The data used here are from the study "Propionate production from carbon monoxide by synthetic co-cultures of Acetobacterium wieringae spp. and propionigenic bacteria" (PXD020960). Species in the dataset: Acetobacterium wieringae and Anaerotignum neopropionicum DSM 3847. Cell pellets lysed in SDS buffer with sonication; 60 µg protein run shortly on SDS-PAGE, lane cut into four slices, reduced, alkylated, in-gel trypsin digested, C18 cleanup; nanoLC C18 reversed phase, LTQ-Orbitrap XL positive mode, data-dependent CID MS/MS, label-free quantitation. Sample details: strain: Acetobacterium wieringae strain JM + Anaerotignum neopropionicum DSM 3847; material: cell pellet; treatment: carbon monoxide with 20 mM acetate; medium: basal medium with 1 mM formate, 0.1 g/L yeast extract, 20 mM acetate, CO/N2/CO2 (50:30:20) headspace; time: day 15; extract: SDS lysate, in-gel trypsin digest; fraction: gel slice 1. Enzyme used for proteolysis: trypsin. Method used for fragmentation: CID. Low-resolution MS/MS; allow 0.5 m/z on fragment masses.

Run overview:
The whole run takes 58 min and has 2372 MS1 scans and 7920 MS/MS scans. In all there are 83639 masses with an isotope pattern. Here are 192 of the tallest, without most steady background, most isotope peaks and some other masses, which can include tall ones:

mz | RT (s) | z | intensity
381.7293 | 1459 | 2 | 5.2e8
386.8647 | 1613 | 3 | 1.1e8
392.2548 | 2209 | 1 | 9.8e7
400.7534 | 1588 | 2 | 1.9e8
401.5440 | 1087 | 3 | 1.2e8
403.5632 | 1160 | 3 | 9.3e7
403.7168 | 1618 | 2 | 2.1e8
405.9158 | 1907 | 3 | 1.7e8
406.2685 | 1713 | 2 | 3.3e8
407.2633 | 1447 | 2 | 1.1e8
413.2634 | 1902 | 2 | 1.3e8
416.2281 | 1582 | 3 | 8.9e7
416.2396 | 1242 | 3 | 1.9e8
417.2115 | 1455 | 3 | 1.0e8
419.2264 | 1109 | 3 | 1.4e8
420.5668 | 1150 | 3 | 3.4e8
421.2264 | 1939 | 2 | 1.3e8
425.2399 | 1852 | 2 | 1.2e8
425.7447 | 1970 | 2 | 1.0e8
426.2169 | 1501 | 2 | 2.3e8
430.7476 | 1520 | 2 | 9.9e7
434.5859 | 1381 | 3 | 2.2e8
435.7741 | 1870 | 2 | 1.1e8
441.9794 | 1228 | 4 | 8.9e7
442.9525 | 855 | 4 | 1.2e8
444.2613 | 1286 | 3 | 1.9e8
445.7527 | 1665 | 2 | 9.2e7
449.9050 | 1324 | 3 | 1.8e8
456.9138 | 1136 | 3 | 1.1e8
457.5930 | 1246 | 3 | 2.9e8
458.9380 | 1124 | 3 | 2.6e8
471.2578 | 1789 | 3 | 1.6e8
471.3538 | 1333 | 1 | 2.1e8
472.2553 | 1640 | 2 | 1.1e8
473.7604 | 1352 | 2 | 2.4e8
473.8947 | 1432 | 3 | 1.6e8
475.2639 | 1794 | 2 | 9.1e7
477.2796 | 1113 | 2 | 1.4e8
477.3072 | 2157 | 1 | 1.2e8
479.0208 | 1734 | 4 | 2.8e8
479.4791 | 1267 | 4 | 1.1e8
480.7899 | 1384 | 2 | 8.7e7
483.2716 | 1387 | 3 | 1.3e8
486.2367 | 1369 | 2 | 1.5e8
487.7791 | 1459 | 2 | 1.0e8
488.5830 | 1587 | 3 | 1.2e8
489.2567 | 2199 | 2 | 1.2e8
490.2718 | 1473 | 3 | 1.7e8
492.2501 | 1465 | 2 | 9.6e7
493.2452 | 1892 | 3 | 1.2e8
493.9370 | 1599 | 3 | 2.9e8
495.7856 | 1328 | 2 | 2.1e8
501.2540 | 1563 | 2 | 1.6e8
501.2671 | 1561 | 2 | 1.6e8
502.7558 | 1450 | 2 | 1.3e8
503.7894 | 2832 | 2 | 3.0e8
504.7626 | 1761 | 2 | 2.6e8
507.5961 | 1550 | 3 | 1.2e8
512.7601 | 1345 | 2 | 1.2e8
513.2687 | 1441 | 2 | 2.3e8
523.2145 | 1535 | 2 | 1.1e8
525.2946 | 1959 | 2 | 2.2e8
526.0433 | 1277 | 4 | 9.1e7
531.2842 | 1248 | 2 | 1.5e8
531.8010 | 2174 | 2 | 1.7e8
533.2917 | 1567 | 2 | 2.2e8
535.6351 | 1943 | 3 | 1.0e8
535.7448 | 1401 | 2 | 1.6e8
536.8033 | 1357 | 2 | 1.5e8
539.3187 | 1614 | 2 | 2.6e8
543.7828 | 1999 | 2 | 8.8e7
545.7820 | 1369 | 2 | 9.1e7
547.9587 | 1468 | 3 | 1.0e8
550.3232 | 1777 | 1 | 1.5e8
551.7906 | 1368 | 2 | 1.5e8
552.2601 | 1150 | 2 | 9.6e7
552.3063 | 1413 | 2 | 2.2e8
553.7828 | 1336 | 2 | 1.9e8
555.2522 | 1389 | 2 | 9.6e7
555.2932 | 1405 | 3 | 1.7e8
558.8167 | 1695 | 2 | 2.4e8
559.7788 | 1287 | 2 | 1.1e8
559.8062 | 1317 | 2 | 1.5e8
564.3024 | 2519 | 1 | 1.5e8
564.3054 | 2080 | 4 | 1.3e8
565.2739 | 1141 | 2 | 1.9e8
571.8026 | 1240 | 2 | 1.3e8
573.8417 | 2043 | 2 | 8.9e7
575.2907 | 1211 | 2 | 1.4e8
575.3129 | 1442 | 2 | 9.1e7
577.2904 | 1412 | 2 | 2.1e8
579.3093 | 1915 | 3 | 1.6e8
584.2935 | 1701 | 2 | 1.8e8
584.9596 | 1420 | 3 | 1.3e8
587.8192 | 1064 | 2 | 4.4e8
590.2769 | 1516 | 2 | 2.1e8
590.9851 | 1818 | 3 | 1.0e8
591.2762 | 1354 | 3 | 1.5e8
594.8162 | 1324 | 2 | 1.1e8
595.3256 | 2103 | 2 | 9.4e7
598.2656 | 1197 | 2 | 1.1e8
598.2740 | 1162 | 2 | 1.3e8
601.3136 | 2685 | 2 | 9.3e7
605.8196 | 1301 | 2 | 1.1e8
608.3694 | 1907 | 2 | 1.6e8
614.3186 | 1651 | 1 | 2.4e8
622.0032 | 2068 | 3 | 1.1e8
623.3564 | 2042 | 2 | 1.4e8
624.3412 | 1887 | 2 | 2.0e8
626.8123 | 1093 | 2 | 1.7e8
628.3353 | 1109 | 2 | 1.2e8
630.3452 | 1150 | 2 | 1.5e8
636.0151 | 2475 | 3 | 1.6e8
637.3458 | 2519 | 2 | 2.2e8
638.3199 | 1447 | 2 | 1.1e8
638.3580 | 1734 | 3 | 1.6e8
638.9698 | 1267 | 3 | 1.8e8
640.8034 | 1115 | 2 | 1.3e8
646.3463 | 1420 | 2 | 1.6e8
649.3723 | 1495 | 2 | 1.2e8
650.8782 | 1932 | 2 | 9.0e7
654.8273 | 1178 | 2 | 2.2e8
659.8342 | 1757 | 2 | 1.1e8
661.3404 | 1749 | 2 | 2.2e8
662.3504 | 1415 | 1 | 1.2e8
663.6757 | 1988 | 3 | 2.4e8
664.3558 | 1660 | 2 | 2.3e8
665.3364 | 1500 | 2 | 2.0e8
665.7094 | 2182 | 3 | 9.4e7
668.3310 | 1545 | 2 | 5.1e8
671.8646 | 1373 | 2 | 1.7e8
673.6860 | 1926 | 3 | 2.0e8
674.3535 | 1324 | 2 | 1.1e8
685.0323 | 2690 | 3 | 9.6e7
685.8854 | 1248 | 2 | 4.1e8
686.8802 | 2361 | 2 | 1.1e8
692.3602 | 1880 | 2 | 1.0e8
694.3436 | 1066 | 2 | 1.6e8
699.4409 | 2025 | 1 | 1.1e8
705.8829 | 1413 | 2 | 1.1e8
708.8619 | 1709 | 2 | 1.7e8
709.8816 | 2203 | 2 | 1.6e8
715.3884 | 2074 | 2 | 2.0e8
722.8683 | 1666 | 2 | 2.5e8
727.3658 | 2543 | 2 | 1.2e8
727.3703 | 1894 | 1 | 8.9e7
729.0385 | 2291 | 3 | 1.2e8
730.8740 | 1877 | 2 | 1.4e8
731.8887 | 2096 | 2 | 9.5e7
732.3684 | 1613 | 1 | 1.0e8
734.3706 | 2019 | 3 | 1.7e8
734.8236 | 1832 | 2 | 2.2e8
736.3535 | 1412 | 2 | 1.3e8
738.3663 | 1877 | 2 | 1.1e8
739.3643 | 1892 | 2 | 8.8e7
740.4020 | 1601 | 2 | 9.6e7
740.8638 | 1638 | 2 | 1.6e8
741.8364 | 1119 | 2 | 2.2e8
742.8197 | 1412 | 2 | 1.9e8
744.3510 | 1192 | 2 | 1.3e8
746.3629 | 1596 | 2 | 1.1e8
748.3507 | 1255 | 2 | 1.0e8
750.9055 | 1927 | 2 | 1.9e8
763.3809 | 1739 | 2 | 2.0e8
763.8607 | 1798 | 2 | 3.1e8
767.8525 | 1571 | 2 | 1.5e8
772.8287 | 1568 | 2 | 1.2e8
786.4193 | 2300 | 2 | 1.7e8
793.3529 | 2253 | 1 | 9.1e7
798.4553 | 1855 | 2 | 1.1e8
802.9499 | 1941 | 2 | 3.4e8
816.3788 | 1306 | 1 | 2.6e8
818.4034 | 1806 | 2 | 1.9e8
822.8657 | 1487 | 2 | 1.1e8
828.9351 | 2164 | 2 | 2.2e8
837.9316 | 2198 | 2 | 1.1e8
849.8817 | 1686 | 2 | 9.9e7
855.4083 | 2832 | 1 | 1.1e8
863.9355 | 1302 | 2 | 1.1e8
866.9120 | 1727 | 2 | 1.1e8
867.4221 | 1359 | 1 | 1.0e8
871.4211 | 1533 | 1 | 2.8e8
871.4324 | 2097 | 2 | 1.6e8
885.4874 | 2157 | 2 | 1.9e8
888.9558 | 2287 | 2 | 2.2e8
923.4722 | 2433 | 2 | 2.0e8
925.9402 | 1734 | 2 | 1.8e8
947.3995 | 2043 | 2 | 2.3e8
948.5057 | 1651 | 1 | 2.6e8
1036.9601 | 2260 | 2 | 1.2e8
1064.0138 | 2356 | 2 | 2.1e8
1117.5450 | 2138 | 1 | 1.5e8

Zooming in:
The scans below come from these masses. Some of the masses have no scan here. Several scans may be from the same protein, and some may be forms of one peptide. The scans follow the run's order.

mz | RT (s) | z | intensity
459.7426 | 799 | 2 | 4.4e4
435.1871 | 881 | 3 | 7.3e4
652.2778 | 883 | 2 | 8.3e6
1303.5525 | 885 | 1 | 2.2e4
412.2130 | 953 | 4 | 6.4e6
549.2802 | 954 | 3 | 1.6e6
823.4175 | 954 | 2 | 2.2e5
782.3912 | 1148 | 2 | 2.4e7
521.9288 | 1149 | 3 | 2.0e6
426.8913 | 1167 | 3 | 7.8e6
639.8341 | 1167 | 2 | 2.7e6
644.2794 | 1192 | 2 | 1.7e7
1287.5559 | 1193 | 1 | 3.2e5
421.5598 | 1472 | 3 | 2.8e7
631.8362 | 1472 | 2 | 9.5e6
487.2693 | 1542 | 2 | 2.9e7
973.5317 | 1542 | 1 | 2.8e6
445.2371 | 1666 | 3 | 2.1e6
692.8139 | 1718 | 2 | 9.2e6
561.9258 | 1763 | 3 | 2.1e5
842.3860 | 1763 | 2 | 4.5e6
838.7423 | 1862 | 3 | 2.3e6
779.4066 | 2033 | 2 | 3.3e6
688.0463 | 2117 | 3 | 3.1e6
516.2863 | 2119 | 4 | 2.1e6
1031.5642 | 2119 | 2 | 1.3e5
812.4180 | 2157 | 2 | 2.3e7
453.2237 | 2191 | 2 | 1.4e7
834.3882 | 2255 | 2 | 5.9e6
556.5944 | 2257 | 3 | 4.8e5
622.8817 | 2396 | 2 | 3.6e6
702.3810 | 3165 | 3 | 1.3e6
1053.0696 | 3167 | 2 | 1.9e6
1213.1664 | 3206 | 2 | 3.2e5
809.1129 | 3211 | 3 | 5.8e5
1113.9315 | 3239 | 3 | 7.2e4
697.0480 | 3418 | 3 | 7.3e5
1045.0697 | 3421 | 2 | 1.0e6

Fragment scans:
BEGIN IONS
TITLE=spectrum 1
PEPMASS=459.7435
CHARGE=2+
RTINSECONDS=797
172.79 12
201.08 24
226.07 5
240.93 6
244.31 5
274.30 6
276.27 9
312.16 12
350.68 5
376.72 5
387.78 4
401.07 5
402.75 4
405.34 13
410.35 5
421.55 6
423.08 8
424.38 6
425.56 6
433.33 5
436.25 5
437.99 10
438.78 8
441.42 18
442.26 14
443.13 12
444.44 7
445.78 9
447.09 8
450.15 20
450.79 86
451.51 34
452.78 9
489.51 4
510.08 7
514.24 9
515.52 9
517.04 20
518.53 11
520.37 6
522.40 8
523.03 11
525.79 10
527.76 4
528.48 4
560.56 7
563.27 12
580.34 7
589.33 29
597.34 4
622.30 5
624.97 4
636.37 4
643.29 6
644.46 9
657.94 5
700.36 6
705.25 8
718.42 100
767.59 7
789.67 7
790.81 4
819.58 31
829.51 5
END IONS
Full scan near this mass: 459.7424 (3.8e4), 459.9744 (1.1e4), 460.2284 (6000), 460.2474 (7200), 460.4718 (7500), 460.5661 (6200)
Fragment annotation:
- 718.42: y6
- 450.79: p-H2O++
- 819.58: y7
- 589.33: y5
- 201.08: b2
- 405.34: y3
- 312.16: b3-H2O
- 518.53: y4
- 276.27: y2
- 514.24: b5
- 700.36: y6-H2O
- 643.29: b6
Hits:
1. VTEAIEEK - 99%

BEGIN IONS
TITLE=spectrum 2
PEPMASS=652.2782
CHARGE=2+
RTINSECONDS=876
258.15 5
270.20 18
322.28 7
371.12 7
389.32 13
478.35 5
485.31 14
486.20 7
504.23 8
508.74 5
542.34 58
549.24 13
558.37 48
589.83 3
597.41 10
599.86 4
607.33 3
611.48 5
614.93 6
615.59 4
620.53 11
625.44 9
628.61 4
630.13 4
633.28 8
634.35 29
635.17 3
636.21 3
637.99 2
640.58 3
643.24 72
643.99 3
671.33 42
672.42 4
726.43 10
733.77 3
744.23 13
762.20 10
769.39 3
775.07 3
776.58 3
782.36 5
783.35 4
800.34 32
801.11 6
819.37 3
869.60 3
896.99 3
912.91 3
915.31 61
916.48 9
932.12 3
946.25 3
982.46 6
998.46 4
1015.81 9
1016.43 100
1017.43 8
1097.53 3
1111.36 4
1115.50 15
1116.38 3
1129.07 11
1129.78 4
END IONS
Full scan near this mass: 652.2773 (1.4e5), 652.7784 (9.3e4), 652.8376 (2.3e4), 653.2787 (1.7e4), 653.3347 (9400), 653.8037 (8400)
Fragment annotation:
- 1016.43: y8
- 643.24: p-H2O++
- 915.31: y7
- 542.34: y4
- 558.37: y9++
- 671.33: y5
- 800.34: y6
- 270.20: b3-H2O
- 1115.50: y9
- 485.31: y3
- 549.24: y9-H2O++
- 389.32: b4
- 744.23: b7-H2O
- 762.20: b7
- 916.48: y7 isotope
- 633.28: b6
- 1017.43: y8 isotope
- 504.23: b5
- 322.28: y2
- 371.12: b4-H2O
- 982.46: b9
- 782.36: y6-H2O
- 508.74: y8++
- 998.46: y8-H2O
- 1111.36: b10-H2O
- 672.42: y5 isotope
- 1097.53: y9-H2O
- 819.37: b8
- 1116.38: y9 isotope
Hits:
1. STVTDEEGYM[+15.9949]R - 99%

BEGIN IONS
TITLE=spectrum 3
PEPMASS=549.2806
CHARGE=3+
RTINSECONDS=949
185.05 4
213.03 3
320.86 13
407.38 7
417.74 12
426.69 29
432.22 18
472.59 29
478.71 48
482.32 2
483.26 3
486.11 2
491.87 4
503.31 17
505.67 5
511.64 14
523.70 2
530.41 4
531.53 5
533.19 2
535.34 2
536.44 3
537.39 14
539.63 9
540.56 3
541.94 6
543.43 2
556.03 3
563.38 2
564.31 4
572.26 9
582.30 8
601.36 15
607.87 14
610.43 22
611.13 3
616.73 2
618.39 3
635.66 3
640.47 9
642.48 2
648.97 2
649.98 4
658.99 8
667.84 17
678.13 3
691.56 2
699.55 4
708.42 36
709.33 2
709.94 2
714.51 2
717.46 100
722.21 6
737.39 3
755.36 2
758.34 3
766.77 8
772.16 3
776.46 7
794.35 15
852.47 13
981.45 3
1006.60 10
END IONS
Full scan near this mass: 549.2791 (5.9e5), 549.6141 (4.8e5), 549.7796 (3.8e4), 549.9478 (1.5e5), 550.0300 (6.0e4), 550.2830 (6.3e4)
Fragment annotation:
- 717.46: y13++
- 478.71: y13+++
- 708.42: y13-H2O++
- 426.69: y8++
- 610.43: y11++
- 432.22: y4
- 667.84: y12++
- 503.31: y5
- 601.36: y11-H2O++
- 794.35: b7
- 607.87: b11++
- 511.64: y14+++
- 852.47: y8
- 320.86: y6++
- 417.74: y8-H2O++
- 1006.60: b9
- 572.26: b10++
- 640.47: y6
- 776.46: b7-H2O
- 541.94: y10++
- 564.31: b5
- 213.03: b2
- 981.45: y9
- 755.36: y7
Hits:
1. IVVDHTEPDHAGSIR - 99%

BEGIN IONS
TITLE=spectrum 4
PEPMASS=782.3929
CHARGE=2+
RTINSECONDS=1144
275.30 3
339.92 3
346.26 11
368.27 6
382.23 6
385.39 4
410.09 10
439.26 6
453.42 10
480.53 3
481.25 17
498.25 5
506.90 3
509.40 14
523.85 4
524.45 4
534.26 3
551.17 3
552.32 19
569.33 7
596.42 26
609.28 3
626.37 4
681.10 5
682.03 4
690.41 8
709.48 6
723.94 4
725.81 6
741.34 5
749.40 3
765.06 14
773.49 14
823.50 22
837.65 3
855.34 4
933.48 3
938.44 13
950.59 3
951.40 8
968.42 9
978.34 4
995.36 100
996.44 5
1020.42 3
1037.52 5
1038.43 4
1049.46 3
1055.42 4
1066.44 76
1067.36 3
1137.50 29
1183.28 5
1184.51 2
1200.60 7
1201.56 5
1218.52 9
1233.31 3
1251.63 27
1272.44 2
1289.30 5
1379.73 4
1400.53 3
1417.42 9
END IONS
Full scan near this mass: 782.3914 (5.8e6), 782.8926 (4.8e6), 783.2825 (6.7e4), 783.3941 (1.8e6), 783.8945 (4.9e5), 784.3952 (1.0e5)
Fragment annotation:
- 995.36: y9
- 1066.44: y10
- 1137.50: y11
- 1251.63: y12
- 596.42: y5
- 823.50: y7
- 552.32: b7-NH3
- 481.25: b6-NH3
- 509.40: y4
- 773.49: p-H2O++
- 938.44: y8
- 346.26: y3
- 410.09: b5-NH3
- 1218.52: b13
- 1417.42: b15
- 968.42: b11
- 951.40: b11-NH3
- 690.41: y14++
- 569.33: b7
- 1200.60: b13-H2O
- 725.81: y15++
- 709.48: y6
- 498.25: b6
- 996.44: y9 isotope
- 741.34: b9
- 1037.52: b12-H2O
- 1055.42: b12
- 1379.73: y14
- 855.34: b10
- 978.34: y9-NH3
- 609.28: b8-NH3
- 1067.36: y10 isotope
- 950.59: b11-H2O
- 1400.53: b15-NH3
- 551.17: b7-H2O
- 275.30: y2
- 1049.46: y10-NH3
- 1272.44: b14-NH3
Hits:
1. IAGANAAGDNLSYAQK - 99%

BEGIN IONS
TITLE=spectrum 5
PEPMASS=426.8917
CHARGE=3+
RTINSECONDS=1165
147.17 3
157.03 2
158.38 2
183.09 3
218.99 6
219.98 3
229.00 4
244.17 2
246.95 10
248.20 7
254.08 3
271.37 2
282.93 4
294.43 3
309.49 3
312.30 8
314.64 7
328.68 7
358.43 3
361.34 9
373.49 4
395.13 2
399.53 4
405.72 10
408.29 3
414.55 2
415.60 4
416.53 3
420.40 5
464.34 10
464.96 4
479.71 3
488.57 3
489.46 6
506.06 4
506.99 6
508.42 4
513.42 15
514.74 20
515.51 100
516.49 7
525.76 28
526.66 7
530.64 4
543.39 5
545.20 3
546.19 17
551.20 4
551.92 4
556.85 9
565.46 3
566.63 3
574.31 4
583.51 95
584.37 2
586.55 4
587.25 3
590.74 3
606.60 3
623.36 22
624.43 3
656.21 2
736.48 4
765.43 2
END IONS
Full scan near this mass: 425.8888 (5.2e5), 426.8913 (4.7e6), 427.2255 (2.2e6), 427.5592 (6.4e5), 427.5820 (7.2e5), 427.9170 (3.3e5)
Fragment annotation:
- 583.51: y10++
- 525.76: y9++
- 623.36: y5
- 361.34: y3
- 312.30: y5++
- 508.42: y4
- 624.43: y5 isotope
- 147.17: y1
Hits:
1. IDKEAVDM[+15.9949]LTK - 99%

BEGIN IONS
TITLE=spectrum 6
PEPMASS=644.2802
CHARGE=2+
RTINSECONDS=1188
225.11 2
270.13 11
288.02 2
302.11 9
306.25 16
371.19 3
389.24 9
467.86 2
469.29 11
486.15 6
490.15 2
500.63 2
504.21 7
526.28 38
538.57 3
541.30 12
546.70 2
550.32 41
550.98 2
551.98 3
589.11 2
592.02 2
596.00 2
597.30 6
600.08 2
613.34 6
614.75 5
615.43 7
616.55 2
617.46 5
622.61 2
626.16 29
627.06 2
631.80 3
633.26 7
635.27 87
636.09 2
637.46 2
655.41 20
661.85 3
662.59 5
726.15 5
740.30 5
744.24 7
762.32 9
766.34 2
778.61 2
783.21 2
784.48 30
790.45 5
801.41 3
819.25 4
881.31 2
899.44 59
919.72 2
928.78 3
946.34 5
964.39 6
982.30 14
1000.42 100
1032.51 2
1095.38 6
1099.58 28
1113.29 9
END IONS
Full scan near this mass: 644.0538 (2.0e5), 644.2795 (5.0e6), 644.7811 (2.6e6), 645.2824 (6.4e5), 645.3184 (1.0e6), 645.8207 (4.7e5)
Compared with scan 2, this peptide measures about 16.00 Da lighter. Shared peaks include that scan's b4, b5, b6, b7, b8 and b9. Moved by the same mass: scan 2's y2 to 306.25, y3 to 469.29, y4 to 526.28, y5 to 655.41, y6 to 784.48.
Fragment annotation:
- 1000.42: y8
- 635.27: p-H2O++
- 899.44: y7
- 550.32: y9++
- 526.28: y4
- 784.48: y6
- 1099.58: y9
- 655.41: y5
- 306.25: y2
- 982.30: b9
- 541.30: y9-H2O++
- 270.13: b3-H2O
- 469.29: y3
- 762.32: b7
- 389.24: b4
- 504.21: b5
- 744.24: b7-H2O
- 615.43: b6-H2O
- 633.26: b6
- 1095.38: b10-H2O
- 964.39: b9-H2O
- 819.25: b8
- 371.19: b4-H2O
- 801.41: b8-H2O
- 766.34: y6-H2O
- 881.31: y7-H2O
- 616.55: b6-H2O isotope
Hits:
1. STVTDEEGYMR - 99%

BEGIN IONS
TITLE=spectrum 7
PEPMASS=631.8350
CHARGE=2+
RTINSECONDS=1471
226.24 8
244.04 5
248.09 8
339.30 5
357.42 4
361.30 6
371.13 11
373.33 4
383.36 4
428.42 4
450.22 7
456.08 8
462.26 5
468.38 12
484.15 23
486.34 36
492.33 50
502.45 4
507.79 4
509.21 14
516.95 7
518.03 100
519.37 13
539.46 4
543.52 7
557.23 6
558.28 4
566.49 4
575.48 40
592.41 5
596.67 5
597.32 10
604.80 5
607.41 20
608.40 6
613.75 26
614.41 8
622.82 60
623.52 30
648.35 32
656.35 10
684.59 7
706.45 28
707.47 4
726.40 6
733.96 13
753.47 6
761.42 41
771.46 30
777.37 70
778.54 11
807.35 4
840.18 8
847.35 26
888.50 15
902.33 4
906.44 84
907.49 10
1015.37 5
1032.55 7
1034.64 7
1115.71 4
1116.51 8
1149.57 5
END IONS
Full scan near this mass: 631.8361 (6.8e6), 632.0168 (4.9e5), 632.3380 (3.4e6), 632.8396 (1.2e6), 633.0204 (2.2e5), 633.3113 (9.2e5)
Compared with scan 5, the neutral mass is about 16.00 Da lighter. Recurring here: that scan's y3. Shifted by that mass, divided by the ion's charge: that scan's y4 to 492.33, y5 to 607.41, y9++ to 518.03, y10++ to 575.48.
Fragment annotation:
- 518.03: y9++
- 906.44: y8
- 777.37: y7
- 622.82: p-H2O++
- 492.33: y4
- 575.48: y10++
- 486.34: b4
- 771.46: b7
- 706.45: y6
- 607.41: y5
- 888.50: y8-H2O
- 468.38: b4-H2O
- 778.54: y7 isotope
- 656.35: b6
- 907.49: y8 isotope
- 248.09: y2
- 1116.51: b10
- 1034.64: y9
- 753.47: b7-H2O
- 557.23: b5
- 608.40: y5 isotope
- 361.30: y3
- 339.30: b3-H2O
- 1149.57: y10
- 902.33: b8
- 539.46: b5-H2O
- 707.47: y6 isotope
Hits:
1. IDKEAVDMLTK - 99%

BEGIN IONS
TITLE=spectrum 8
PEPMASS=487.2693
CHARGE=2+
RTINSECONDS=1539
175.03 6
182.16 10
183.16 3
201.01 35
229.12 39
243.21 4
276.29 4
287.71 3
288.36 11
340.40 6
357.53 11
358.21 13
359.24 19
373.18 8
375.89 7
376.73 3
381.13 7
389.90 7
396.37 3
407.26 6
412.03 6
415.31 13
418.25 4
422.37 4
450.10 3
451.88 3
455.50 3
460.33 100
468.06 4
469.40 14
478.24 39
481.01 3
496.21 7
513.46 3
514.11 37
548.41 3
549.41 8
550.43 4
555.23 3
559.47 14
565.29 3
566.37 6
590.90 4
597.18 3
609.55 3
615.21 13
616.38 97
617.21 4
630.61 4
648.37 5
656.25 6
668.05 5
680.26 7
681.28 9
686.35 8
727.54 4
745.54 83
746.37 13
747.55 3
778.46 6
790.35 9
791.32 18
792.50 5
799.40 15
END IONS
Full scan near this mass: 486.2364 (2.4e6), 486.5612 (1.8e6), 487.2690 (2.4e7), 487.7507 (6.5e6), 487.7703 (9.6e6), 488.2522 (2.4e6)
Fragment annotation:
- 460.33: y4
- 616.38: y6
- 745.54: y7
- 229.12: b2
- 478.24: p-H2O++
- 201.01: a2
- 359.24: y3
- 799.40: b8
- 559.47: y5
- 615.21: b6
- 358.21: b3
- 746.37: y7 isotope
- 415.31: b4
- 288.36: y2
- 373.18: y7++
- 686.35: b7
- 496.21: b5-H2O
- 617.21: y6 isotope
Hits:
1. DLEGVTAIR - 99%

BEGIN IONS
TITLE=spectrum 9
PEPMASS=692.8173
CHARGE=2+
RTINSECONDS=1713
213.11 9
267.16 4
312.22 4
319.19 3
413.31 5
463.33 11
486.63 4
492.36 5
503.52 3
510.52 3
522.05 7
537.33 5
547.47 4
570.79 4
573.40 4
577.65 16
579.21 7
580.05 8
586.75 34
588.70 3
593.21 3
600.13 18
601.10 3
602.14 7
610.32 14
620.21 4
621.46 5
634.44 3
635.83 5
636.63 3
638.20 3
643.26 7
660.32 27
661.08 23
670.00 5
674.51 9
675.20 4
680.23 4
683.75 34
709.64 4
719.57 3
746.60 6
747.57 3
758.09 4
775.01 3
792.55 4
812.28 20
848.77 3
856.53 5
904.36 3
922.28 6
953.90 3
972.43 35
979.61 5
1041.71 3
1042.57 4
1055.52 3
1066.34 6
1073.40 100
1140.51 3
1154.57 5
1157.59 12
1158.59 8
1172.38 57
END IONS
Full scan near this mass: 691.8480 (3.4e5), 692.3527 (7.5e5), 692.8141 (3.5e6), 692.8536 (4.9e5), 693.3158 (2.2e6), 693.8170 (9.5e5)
Fragment annotation:
- 1073.40: y9
- 1172.38: y10
- 972.43: y8
- 683.75: p-H2O++
- 586.75: y10++
- 660.32: a6
- 812.28: y7
- 577.65: y10-H2O++
- 610.32: y5
- 463.33: y4
- 213.11: b2
- 922.28: b8
- 1066.34: b10
- 413.31: b4
- 979.61: b9
- 312.22: b3
- 573.40: b5
- 904.36: b8-H2O
- 319.19: y2
Hits:
1. VLVTC[+57.0215]DSFGSHY - 99%

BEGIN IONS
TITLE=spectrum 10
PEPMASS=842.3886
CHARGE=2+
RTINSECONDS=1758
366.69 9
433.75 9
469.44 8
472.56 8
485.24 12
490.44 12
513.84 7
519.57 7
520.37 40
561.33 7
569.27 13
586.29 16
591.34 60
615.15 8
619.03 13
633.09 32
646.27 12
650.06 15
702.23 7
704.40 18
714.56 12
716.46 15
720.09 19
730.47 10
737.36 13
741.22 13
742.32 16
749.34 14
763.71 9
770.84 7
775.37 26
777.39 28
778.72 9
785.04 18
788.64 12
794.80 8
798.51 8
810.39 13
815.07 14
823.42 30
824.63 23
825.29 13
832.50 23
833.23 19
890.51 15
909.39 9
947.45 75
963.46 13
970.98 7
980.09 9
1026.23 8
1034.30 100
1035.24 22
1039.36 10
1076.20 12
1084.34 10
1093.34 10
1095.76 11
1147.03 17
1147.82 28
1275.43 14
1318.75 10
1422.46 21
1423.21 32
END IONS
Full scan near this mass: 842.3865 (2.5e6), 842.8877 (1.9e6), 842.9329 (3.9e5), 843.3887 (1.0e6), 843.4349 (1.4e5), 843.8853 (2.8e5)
Fragment annotation:
- 1034.30: y10
- 947.45: y9
- 591.34: y5
- 520.37: y4
- 777.39: b8-NH3
- 775.37: y7
- 1035.24: y10 isotope
- 833.23: p-H2O++
- 704.40: y6
- 890.51: y8
- 1275.43: y13
- 737.36: b7
- 963.46: b10-NH3
- 1093.34: b11
- 909.39: b9
Hits:
1. NM[+15.9949]FGALSGDAIASEER - 99%

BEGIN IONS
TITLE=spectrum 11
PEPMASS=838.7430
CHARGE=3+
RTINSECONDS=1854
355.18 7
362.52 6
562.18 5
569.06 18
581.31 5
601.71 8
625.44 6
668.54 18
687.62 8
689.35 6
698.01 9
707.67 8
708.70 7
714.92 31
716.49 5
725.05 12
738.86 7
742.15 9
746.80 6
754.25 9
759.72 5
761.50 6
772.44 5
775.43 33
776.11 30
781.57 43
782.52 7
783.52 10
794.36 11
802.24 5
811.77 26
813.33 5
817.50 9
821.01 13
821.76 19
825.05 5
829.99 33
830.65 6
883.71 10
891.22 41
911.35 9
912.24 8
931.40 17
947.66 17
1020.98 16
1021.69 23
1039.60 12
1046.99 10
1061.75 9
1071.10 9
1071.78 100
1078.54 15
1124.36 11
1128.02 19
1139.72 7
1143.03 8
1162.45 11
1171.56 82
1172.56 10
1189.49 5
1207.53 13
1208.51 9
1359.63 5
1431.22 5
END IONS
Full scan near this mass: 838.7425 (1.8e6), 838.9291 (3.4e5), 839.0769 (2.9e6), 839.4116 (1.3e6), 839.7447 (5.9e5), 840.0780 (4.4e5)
Fragment annotation:
- 1071.78: y18++
- 1171.56: y20++
- 781.57: y20+++
- 891.22: y15++
- 714.92: y18+++
- 1128.02: y19++
- 569.06: b11++ or y9++
- 947.66: y16++
- 1020.98: y17++
- 1207.53: y21++
- 1039.60: y8
- 355.18: b4-H2O
- 761.50: y6
- 625.44: y10++
- 716.49: b7-H2O
Hits:
1. TASITM[+15.9949]ISEEGELPYDRPM[+15.9949]LTK - 99%

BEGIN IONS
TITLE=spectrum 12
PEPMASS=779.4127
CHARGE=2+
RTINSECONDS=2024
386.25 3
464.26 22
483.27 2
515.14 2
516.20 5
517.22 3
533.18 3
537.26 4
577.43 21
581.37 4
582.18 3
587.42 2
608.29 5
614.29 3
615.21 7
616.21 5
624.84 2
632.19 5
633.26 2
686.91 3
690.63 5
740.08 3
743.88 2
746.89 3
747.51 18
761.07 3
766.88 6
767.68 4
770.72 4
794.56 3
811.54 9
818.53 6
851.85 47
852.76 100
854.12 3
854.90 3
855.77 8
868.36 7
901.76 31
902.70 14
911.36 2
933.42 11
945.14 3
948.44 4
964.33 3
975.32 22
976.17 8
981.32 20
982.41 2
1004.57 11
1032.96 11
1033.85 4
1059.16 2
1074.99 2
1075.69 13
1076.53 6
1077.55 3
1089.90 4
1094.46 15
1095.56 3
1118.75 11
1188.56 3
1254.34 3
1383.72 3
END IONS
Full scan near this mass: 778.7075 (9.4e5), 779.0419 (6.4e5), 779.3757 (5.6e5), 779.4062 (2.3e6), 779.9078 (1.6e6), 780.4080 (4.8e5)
Fragment annotation:
- 464.26: y3
- 577.43: y4
- 981.32: b11
- 747.51: y6
- 1094.46: b12
- 1075.69: y10
- 933.42: y8
- 1004.57: y9
- 811.54: b9
- 818.53: y7
- 1076.53: y10 isotope
- 690.63: y5
- 537.26: b6-NH3
- 794.56: b9-NH3
- 1188.56: y11
- 1383.72: b14
- 1095.56: b12 isotope
- 483.27: b5
- 982.41: b11 isotope
Hits:
1. ANIALAADAGIIC[+57.0215]ER - 90%

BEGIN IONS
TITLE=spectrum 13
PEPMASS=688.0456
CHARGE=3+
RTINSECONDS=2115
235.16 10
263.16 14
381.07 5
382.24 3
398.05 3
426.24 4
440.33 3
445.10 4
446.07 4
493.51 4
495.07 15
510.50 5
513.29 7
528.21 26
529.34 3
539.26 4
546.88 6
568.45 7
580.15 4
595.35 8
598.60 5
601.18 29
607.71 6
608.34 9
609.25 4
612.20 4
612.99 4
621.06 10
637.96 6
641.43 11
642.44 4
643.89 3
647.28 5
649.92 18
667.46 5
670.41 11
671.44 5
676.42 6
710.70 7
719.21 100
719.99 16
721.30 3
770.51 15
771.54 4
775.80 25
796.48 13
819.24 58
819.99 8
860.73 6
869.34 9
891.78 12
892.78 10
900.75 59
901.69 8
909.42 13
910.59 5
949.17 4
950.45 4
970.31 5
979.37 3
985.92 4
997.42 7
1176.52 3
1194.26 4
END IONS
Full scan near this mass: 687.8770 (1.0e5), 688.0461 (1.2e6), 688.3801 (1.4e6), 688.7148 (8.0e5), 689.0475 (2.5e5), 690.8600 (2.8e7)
Fragment annotation:
- 719.21: y13++
- 900.75: y16++
- 819.24: y15++
- 528.21: y5
- 775.80: y14++
- 649.92: y17+++
- 770.51: y7
- 263.16: b2
- 891.78: y16-H2O++
- 641.43: y6
- 670.41: y12++
- 621.06: y11++
- 235.16: a2
- 608.34: b5-H2O
- 513.29: b4
- 609.25: b5-H2O isotope
- 771.54: y7 isotope
- 950.45: b8
- 426.24: b3
- 642.44: y6 isotope
- 529.34: y5 isotope
Hits:
1. DFYSIPVKDKVELPIGNK - 99%

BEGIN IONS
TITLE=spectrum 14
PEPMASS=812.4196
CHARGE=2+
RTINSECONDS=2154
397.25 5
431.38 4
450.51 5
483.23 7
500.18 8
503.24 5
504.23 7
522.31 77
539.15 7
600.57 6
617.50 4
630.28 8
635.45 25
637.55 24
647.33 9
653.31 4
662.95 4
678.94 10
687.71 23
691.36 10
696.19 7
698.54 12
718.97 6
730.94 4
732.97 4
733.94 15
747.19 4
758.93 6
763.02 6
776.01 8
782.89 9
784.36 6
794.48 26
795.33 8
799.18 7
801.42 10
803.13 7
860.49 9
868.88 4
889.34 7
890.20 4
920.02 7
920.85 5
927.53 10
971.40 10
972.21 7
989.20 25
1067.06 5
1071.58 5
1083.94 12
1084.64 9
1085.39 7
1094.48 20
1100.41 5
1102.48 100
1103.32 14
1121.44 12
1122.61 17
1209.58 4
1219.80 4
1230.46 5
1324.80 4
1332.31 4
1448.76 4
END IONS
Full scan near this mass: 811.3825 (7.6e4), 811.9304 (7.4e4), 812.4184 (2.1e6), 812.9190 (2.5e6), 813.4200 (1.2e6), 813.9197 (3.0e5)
Fragment annotation:
- 1102.48: b10
- 522.31: y4
- 635.45: y5
- 989.20: b9
- 1103.32: b10 isotope
- 1121.44: y10
- 691.36: y12++
- 971.40: b9-H2O
- 1084.64: b10-H2O
- 972.21: b9-H2O isotope
- 504.23: y4-H2O
- 503.24: b4
Hits:
1. EIFLSNGEVLPYDK - 99%

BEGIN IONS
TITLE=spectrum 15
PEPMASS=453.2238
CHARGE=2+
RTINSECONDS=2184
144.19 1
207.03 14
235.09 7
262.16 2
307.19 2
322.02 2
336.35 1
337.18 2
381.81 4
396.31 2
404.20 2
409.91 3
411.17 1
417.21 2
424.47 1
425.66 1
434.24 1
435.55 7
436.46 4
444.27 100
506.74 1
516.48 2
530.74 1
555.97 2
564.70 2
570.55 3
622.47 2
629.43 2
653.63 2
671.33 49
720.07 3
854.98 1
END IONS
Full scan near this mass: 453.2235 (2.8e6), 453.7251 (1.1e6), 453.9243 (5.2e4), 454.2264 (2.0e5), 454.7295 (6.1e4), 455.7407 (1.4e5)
Fragment annotation:
- 444.27: p-H2O++
- 671.33: y5
- 207.03: a2
- 235.09: b2
- 409.91: y6++
Hits:
1. SFTEFFK - 75%
2. anything else - 25%

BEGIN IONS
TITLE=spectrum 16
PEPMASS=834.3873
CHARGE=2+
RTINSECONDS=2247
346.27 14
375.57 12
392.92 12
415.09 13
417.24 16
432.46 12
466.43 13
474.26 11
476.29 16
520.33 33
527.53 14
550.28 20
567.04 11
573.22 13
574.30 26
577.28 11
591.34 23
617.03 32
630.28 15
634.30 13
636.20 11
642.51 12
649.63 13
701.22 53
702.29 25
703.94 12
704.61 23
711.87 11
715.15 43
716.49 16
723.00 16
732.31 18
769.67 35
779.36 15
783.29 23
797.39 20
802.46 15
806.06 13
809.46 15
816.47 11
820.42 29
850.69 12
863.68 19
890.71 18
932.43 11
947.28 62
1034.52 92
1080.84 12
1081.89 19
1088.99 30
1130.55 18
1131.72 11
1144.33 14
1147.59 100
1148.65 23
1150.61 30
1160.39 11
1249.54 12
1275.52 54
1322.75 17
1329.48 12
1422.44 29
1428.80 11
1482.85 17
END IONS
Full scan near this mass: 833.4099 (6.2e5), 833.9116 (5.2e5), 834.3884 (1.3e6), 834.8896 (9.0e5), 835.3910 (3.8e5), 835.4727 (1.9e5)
Relative to scan 10, the neutral mass is about 16.00 Da lighter. Shared peaks include scan 10's y4, y5, y8, y9, y10 and y13.
Fragment annotation:
- 1147.59: y11
- 1034.52: y10
- 947.28: y9
- 1275.52: y13
- 520.33: y4
- 574.30: y5-NH3 or y11++
- 591.34: y5
- 890.71: y8
- 1130.55: b12-H2O or y11-NH3
- 634.30: b6
- 573.22: y5-H2O
- 711.87: y14++
- 474.26: y9++
Hits:
1. NMFGALSGDAIASEER - 99%

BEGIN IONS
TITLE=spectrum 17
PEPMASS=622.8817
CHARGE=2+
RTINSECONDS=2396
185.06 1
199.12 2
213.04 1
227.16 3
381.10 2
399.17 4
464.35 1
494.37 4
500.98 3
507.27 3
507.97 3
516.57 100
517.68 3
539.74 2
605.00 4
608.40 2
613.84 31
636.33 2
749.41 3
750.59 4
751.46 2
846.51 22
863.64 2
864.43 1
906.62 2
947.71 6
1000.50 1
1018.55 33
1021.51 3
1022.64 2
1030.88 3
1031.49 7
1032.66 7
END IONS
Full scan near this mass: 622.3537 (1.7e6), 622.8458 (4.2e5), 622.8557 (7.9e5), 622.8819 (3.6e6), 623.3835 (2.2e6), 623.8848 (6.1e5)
Fragment annotation:
- 1018.55: y10
- 613.84: p-H2O++
- 846.51: y8
- 399.17: b4
- 227.16: b2
- 749.41: y7
- 199.12: a2
- 464.35: y4
Hits:
1. IIATPTAIGFLK - 90%

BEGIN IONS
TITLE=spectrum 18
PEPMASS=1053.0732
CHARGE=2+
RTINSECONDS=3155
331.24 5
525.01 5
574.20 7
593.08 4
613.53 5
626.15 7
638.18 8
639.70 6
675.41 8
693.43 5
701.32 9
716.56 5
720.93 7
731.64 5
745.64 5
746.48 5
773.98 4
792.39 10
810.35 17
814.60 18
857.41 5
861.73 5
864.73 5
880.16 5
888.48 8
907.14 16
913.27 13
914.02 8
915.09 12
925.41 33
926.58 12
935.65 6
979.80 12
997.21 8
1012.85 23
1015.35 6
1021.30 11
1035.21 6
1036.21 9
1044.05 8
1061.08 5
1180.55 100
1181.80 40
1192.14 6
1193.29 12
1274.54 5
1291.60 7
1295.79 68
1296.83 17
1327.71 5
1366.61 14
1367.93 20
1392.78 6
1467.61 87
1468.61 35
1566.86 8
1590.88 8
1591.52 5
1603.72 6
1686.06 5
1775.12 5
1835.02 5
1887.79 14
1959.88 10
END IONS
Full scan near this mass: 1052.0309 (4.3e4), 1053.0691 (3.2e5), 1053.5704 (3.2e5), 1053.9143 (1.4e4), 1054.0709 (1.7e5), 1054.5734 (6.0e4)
Fragment annotation:
- 1180.55: y12
- 1467.61: y15
- 1295.79: y13
- 1468.61: y15 isotope
- 925.41: b8
- 1012.85: y10
- 814.60: y8
- 810.35: b7
- 1296.83: y13 isotope
- 907.14: b8-H2O
- 1887.79: b18
- 1366.61: y14
- 913.27: y9
- 926.58: b8 isotope
- 915.09: y18++
- 792.39: b7-H2O
- 701.32: y7
- 638.18: b5
- 1590.88: b15
- 1044.05: p-H2O++
- 1566.86: y16
- 626.15: y6-H2O
- 1291.60: b12
- 1274.54: b12-NH3
- 331.24: y3
- 857.41: y17++
Hits:
1. IYDM[+15.9949]VTADPAVVLGEIALAK - 90%

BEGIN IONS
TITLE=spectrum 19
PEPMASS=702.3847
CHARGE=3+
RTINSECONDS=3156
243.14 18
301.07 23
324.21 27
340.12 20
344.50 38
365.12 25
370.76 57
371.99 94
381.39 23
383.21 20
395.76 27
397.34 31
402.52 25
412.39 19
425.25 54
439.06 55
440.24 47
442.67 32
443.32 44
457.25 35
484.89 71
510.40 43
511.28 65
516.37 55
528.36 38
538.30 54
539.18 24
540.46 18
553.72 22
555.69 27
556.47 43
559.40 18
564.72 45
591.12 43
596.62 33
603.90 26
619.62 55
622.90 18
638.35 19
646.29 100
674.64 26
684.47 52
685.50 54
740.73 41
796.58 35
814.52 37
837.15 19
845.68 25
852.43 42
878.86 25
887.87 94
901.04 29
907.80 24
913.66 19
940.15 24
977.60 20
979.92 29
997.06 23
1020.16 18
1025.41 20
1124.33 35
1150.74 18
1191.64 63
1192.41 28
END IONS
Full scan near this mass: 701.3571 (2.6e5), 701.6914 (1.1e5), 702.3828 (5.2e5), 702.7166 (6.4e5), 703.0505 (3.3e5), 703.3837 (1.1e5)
The same neutral mass as scan 18, at another charge and at about the same time. Recurring here: that scan's b5, y8 and y9.
Fragment annotation:
- 646.29: b12++
- 887.87: b17++
- 538.30: b10-H2O++
- 591.12: y12++
- 852.43: b16++
- 814.52: y8
- 596.62: b11++
- 979.92: b19++
- 402.52: y4
- 913.66: y9
- 638.35: b5
Hits:
1. IYDM[+15.9949]VTADPAVVLGEIALAK - 90%

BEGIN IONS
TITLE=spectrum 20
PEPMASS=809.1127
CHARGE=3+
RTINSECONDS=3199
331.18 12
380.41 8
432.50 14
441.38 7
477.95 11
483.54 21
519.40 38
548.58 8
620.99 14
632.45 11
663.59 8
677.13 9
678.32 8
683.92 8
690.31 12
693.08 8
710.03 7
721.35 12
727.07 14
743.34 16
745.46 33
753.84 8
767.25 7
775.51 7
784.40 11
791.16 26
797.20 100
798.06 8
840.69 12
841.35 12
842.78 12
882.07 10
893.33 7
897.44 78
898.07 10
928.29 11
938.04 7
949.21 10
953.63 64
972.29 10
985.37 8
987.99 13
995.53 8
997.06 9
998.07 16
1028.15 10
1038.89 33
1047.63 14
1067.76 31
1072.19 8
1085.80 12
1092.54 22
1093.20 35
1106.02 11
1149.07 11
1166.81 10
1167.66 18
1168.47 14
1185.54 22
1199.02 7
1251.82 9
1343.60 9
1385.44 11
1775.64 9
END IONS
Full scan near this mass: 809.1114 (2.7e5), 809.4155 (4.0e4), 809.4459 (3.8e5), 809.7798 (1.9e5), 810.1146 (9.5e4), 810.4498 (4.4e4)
Fragment annotation:
- 897.44: b18++
- 953.63: b19++
- 519.40: y5
- 745.46: y7
- 1038.89: b21-H2O++
- 1067.76: b22-H2O++
- 1185.54: b12
- 1167.66: b12-H2O
- 620.99: y12++
- 1168.47: b12-H2O isotope
- 432.50: y4
- 841.35: b17++
- 331.18: y3
- 842.78: y17++
- 721.35: y14++
- 1106.02: y22++
- 632.45: y6
- 985.37: b10
Hits:
1. VDSVVLEGGESIPADLVIISTGVR - 90%

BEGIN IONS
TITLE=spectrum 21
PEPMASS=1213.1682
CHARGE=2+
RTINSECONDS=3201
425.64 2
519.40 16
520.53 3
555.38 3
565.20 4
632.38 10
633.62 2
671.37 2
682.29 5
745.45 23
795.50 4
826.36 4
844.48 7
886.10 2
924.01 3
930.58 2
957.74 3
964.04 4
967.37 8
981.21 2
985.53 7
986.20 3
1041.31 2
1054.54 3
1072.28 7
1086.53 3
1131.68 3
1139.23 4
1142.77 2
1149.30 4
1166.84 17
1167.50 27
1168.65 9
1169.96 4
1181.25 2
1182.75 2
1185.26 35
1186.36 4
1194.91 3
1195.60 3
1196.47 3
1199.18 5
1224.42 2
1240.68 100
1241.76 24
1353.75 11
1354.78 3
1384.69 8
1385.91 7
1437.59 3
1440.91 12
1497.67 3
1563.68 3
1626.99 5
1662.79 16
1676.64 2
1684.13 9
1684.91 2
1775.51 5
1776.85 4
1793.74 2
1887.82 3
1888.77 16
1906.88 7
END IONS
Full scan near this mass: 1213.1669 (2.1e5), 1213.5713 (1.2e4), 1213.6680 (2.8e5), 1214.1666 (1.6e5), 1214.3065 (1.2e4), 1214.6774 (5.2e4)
Same neutral mass as scan 20, at another charge and at about the same time. Recurring here: scan 20's b10, b12, y5, y6 and y7.
Fragment annotation:
- 1240.68: y12
- 1185.26: b12
- 1167.50: b12-H2O
- 1241.76: y12 isotope
- 745.45: y7
- 1662.79: b17-H2O
- 1888.77: b19-H2O
- 519.40: y5
- 1440.91: y14
- 1353.75: y13 or b14
- 632.38: y6
- 1684.13: y17
- 1168.65: b12-H2O isotope
- 967.37: b10-H2O
- 1906.88: b19
- 844.48: y8
- 985.53: b10
- 1626.99: y16
- 826.36: y8-H2O
- 1186.36: b12 isotope
- 957.74: y9
- 1563.68: b16-H2O
- 520.53: y5 isotope
Hits:
1. VDSVVLEGGESIPADLVIISTGVR - 90%

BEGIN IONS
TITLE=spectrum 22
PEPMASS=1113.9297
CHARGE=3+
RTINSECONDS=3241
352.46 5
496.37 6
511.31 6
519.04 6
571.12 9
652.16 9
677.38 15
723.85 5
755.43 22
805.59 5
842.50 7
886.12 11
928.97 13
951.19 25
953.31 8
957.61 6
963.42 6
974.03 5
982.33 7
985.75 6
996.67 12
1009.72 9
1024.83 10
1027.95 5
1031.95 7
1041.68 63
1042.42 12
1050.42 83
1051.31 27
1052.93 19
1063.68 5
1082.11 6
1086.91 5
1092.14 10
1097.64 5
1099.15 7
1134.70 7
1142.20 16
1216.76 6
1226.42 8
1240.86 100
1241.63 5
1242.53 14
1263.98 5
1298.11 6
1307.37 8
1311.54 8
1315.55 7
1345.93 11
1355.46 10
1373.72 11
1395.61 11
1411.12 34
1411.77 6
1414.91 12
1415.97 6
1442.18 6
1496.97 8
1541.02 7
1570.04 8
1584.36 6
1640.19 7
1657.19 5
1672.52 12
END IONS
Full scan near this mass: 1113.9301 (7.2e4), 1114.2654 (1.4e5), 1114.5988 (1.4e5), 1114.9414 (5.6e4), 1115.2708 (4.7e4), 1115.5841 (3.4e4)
Against scan 20, the neutral mass is about 914.45 Da heavier. The peaks in common include scan 20's y17++. Moved by the same mass, divided by the ion's charge: scan 20's b17++ to 1298.11 (b26++ here), b19++ to 1411.12 (b28++ here).
Fragment annotation:
- 1240.86: y12
- 1050.42: b21++
- 1041.68: b21-H2O++
- 1411.12: b28++
- 755.43: b15-H2O++
- 677.38: y13++
- 1414.91: b14
- 996.67: b10-H2O
- 886.12: b18++
- 1345.93: b27-H2O++
- 1570.04: y15
- 1099.15: b22++
- 1315.55: b13
- 842.50: y17++
- 1134.70: b23++
- 1415.97: b14 isotope
- 963.42: y19++
- 957.61: y9
- 1216.76: b12
- 1298.11: b26++
Hits:
1. ISEISGN[+0.9840]GRVDSVVLEGGESIPADLVIISTGVR - 65%
2. anything else - 35%

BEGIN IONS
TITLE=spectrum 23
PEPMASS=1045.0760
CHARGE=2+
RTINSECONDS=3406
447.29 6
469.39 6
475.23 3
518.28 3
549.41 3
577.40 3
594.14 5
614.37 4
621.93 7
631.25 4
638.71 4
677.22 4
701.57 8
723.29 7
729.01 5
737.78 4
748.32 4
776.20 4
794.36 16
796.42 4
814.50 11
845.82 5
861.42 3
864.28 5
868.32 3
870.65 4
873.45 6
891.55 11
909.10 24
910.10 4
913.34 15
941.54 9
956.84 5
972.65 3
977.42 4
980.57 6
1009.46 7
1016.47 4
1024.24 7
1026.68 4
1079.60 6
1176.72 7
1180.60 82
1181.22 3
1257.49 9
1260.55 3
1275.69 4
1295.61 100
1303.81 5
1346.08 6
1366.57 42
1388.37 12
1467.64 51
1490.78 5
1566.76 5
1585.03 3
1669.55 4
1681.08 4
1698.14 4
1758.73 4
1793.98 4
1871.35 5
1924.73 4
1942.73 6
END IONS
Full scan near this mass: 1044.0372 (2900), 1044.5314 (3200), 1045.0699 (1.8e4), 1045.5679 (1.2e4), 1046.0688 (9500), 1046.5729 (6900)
Relative to scan 18, the neutral mass is about 15.99 Da lighter. The peaks in common include that scan's y7, y8, y9, y12, y13, y14, y15 and y16. Shifted by that mass: scan 18's b5 to 621.93, b7 to 794.36, b8 to 909.10.
Fragment annotation:
- 1295.61: y13
- 1180.60: y12
- 1467.64: y15
- 1366.57: y14
- 909.10: b8
- 794.36: b7
- 913.34: y9
- 1388.37: b13
- 814.50: y8
- 1257.49: b12-H2O
- 701.57: y7
- 621.93: b5
- 723.29: b6
- 1942.73: b19
- 1566.76: y16
- 594.14: a5
- 1924.73: b19-H2O
- 910.10: b8 isotope
- 776.20: b7-H2O
- 1758.73: b17
- 1669.55: b16-H2O
- 796.42: y8-H2O
Hits:
1. IYDMVTADPAVVLGEIALAK - 90%

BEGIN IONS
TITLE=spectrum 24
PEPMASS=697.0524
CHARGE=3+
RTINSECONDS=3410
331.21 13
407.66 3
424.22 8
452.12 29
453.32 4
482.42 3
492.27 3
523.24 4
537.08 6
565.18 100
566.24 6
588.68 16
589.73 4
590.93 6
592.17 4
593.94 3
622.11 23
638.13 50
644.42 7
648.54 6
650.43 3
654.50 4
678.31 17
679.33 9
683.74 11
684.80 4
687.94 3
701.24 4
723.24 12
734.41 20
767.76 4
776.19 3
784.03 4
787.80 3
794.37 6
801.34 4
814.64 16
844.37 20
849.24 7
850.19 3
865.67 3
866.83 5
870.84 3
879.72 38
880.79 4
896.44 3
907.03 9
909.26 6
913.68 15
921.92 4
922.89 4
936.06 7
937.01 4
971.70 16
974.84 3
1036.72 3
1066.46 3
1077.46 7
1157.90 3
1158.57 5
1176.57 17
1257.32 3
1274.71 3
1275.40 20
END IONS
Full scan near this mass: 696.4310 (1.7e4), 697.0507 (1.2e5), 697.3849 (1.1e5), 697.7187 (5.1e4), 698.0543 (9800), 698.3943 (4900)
The same neutral mass as scan 23, at another charge and at about the same time. The peaks in common include scan 23's b5, b6, b7, b8, y8 and y9.
Fragment annotation:
- 638.13: b12++
- 879.72: b17++
- 622.11: b5
- 844.37: b16++
- 1275.40: b12
- 734.41: y15++
- 1176.57: b11
- 814.64: y8
- 588.68: b11++
- 913.68: y9
- 331.21: y3
- 723.24: b6
- 683.74: y14++
- 907.03: y18++
- 644.42: y6
- 1077.46: b10
- 590.93: y12++
- 794.37: b7
- 909.26: b8
- 648.54: y13++
- 1158.57: b11-H2O
- 784.03: y16++
- 523.24: b4
Hits:
1. IYDMVTADPAVVLGEIALAK - 90%

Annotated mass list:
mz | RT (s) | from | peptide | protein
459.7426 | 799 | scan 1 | VTEAIEEK | fprA1
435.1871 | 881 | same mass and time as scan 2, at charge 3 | STVTDEEGYM[+15.9949]R | fprA1
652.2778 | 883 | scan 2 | STVTDEEGYM[+15.9949]R | fprA1
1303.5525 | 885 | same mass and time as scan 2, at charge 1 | STVTDEEGYM[+15.9949]R | fprA1
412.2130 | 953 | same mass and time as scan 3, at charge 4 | IVVDHTEPDHAGSIR | fprA1
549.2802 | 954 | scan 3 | IVVDHTEPDHAGSIR | fprA1
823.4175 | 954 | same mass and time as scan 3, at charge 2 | IVVDHTEPDHAGSIR | fprA1
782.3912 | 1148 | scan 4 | IAGANAAGDNLSYAQK | fprA1
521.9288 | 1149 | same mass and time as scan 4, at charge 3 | IAGANAAGDNLSYAQK | fprA1
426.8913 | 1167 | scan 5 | IDKEAVDM[+15.9949]LTK | fprA1
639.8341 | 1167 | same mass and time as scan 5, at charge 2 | IDKEAVDM[+15.9949]LTK | fprA1
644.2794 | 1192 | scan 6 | STVTDEEGYMR | fprA1
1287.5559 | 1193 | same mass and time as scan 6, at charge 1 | STVTDEEGYMR | fprA1
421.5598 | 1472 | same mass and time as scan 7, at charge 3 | IDKEAVDMLTK | fprA1
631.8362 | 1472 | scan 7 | IDKEAVDMLTK | fprA1
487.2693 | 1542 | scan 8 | DLEGVTAIR | fprA1
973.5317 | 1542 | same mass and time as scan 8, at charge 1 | DLEGVTAIR | fprA1
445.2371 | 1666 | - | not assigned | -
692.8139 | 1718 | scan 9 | VLVTC[+57.0215]DSFGSHY | fprA1
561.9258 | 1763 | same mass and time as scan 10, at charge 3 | NM[+15.9949]FGALSGDAIASEER | fprA1
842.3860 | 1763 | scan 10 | NM[+15.9949]FGALSGDAIASEER | fprA1
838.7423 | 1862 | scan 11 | TASITM[+15.9949]ISEEGELPYDRPM[+15.9949]LTK | fprA1
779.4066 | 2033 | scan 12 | ANIALAADAGIIC[+57.0215]ER | fprA1
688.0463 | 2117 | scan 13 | DFYSIPVKDKVELPIGNK | fprA1
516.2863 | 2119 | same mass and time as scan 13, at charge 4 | DFYSIPVKDKVELPIGNK | fprA1
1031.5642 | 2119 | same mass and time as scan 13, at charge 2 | DFYSIPVKDKVELPIGNK | fprA1
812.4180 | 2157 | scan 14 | EIFLSNGEVLPYDK | fprA1
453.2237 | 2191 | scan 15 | SFTEFFK (uncertain) | fprA1, if the peptide is right
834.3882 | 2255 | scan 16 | NMFGALSGDAIASEER | fprA1
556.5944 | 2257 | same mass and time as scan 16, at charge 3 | NMFGALSGDAIASEER | fprA1
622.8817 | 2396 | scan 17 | IIATPTAIGFLK | fprA1
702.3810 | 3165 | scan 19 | IYDM[+15.9949]VTADPAVVLGEIALAK | fprA1
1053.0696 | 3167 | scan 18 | IYDM[+15.9949]VTADPAVVLGEIALAK | fprA1
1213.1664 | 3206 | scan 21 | VDSVVLEGGESIPADLVIISTGVR | fprA1
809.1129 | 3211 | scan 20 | VDSVVLEGGESIPADLVIISTGVR | fprA1
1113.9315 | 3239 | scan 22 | ISEISGN[+0.9840]GRVDSVVLEGGESIPADLVIISTGVR (uncertain) | fprA1, if the peptide is right
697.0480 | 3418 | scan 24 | IYDMVTADPAVVLGEIALAK | fprA1
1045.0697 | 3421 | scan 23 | IYDMVTADPAVVLGEIALAK | fprA1

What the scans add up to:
- Scans 1, 2, 3, 4, 5, 6, 7, 8, 9, 10, 11, 12, 13, 14, 16, 17, 18, 19, 20, 21, 23 and 24: 15 peptides of Flavo-diiron protein FprA1 (fprA1, A0A136WHT4, Anaerotignum neopropionicum). These scans cover residues 76-90, 101-112, 118-135, 160-171, 179-189, 287-306, 478-515, 540-553, 571-579, 634-644, 668-706, 747-762 and 827-834 of its 842 residues. Scans 15 and 22 may belong here too.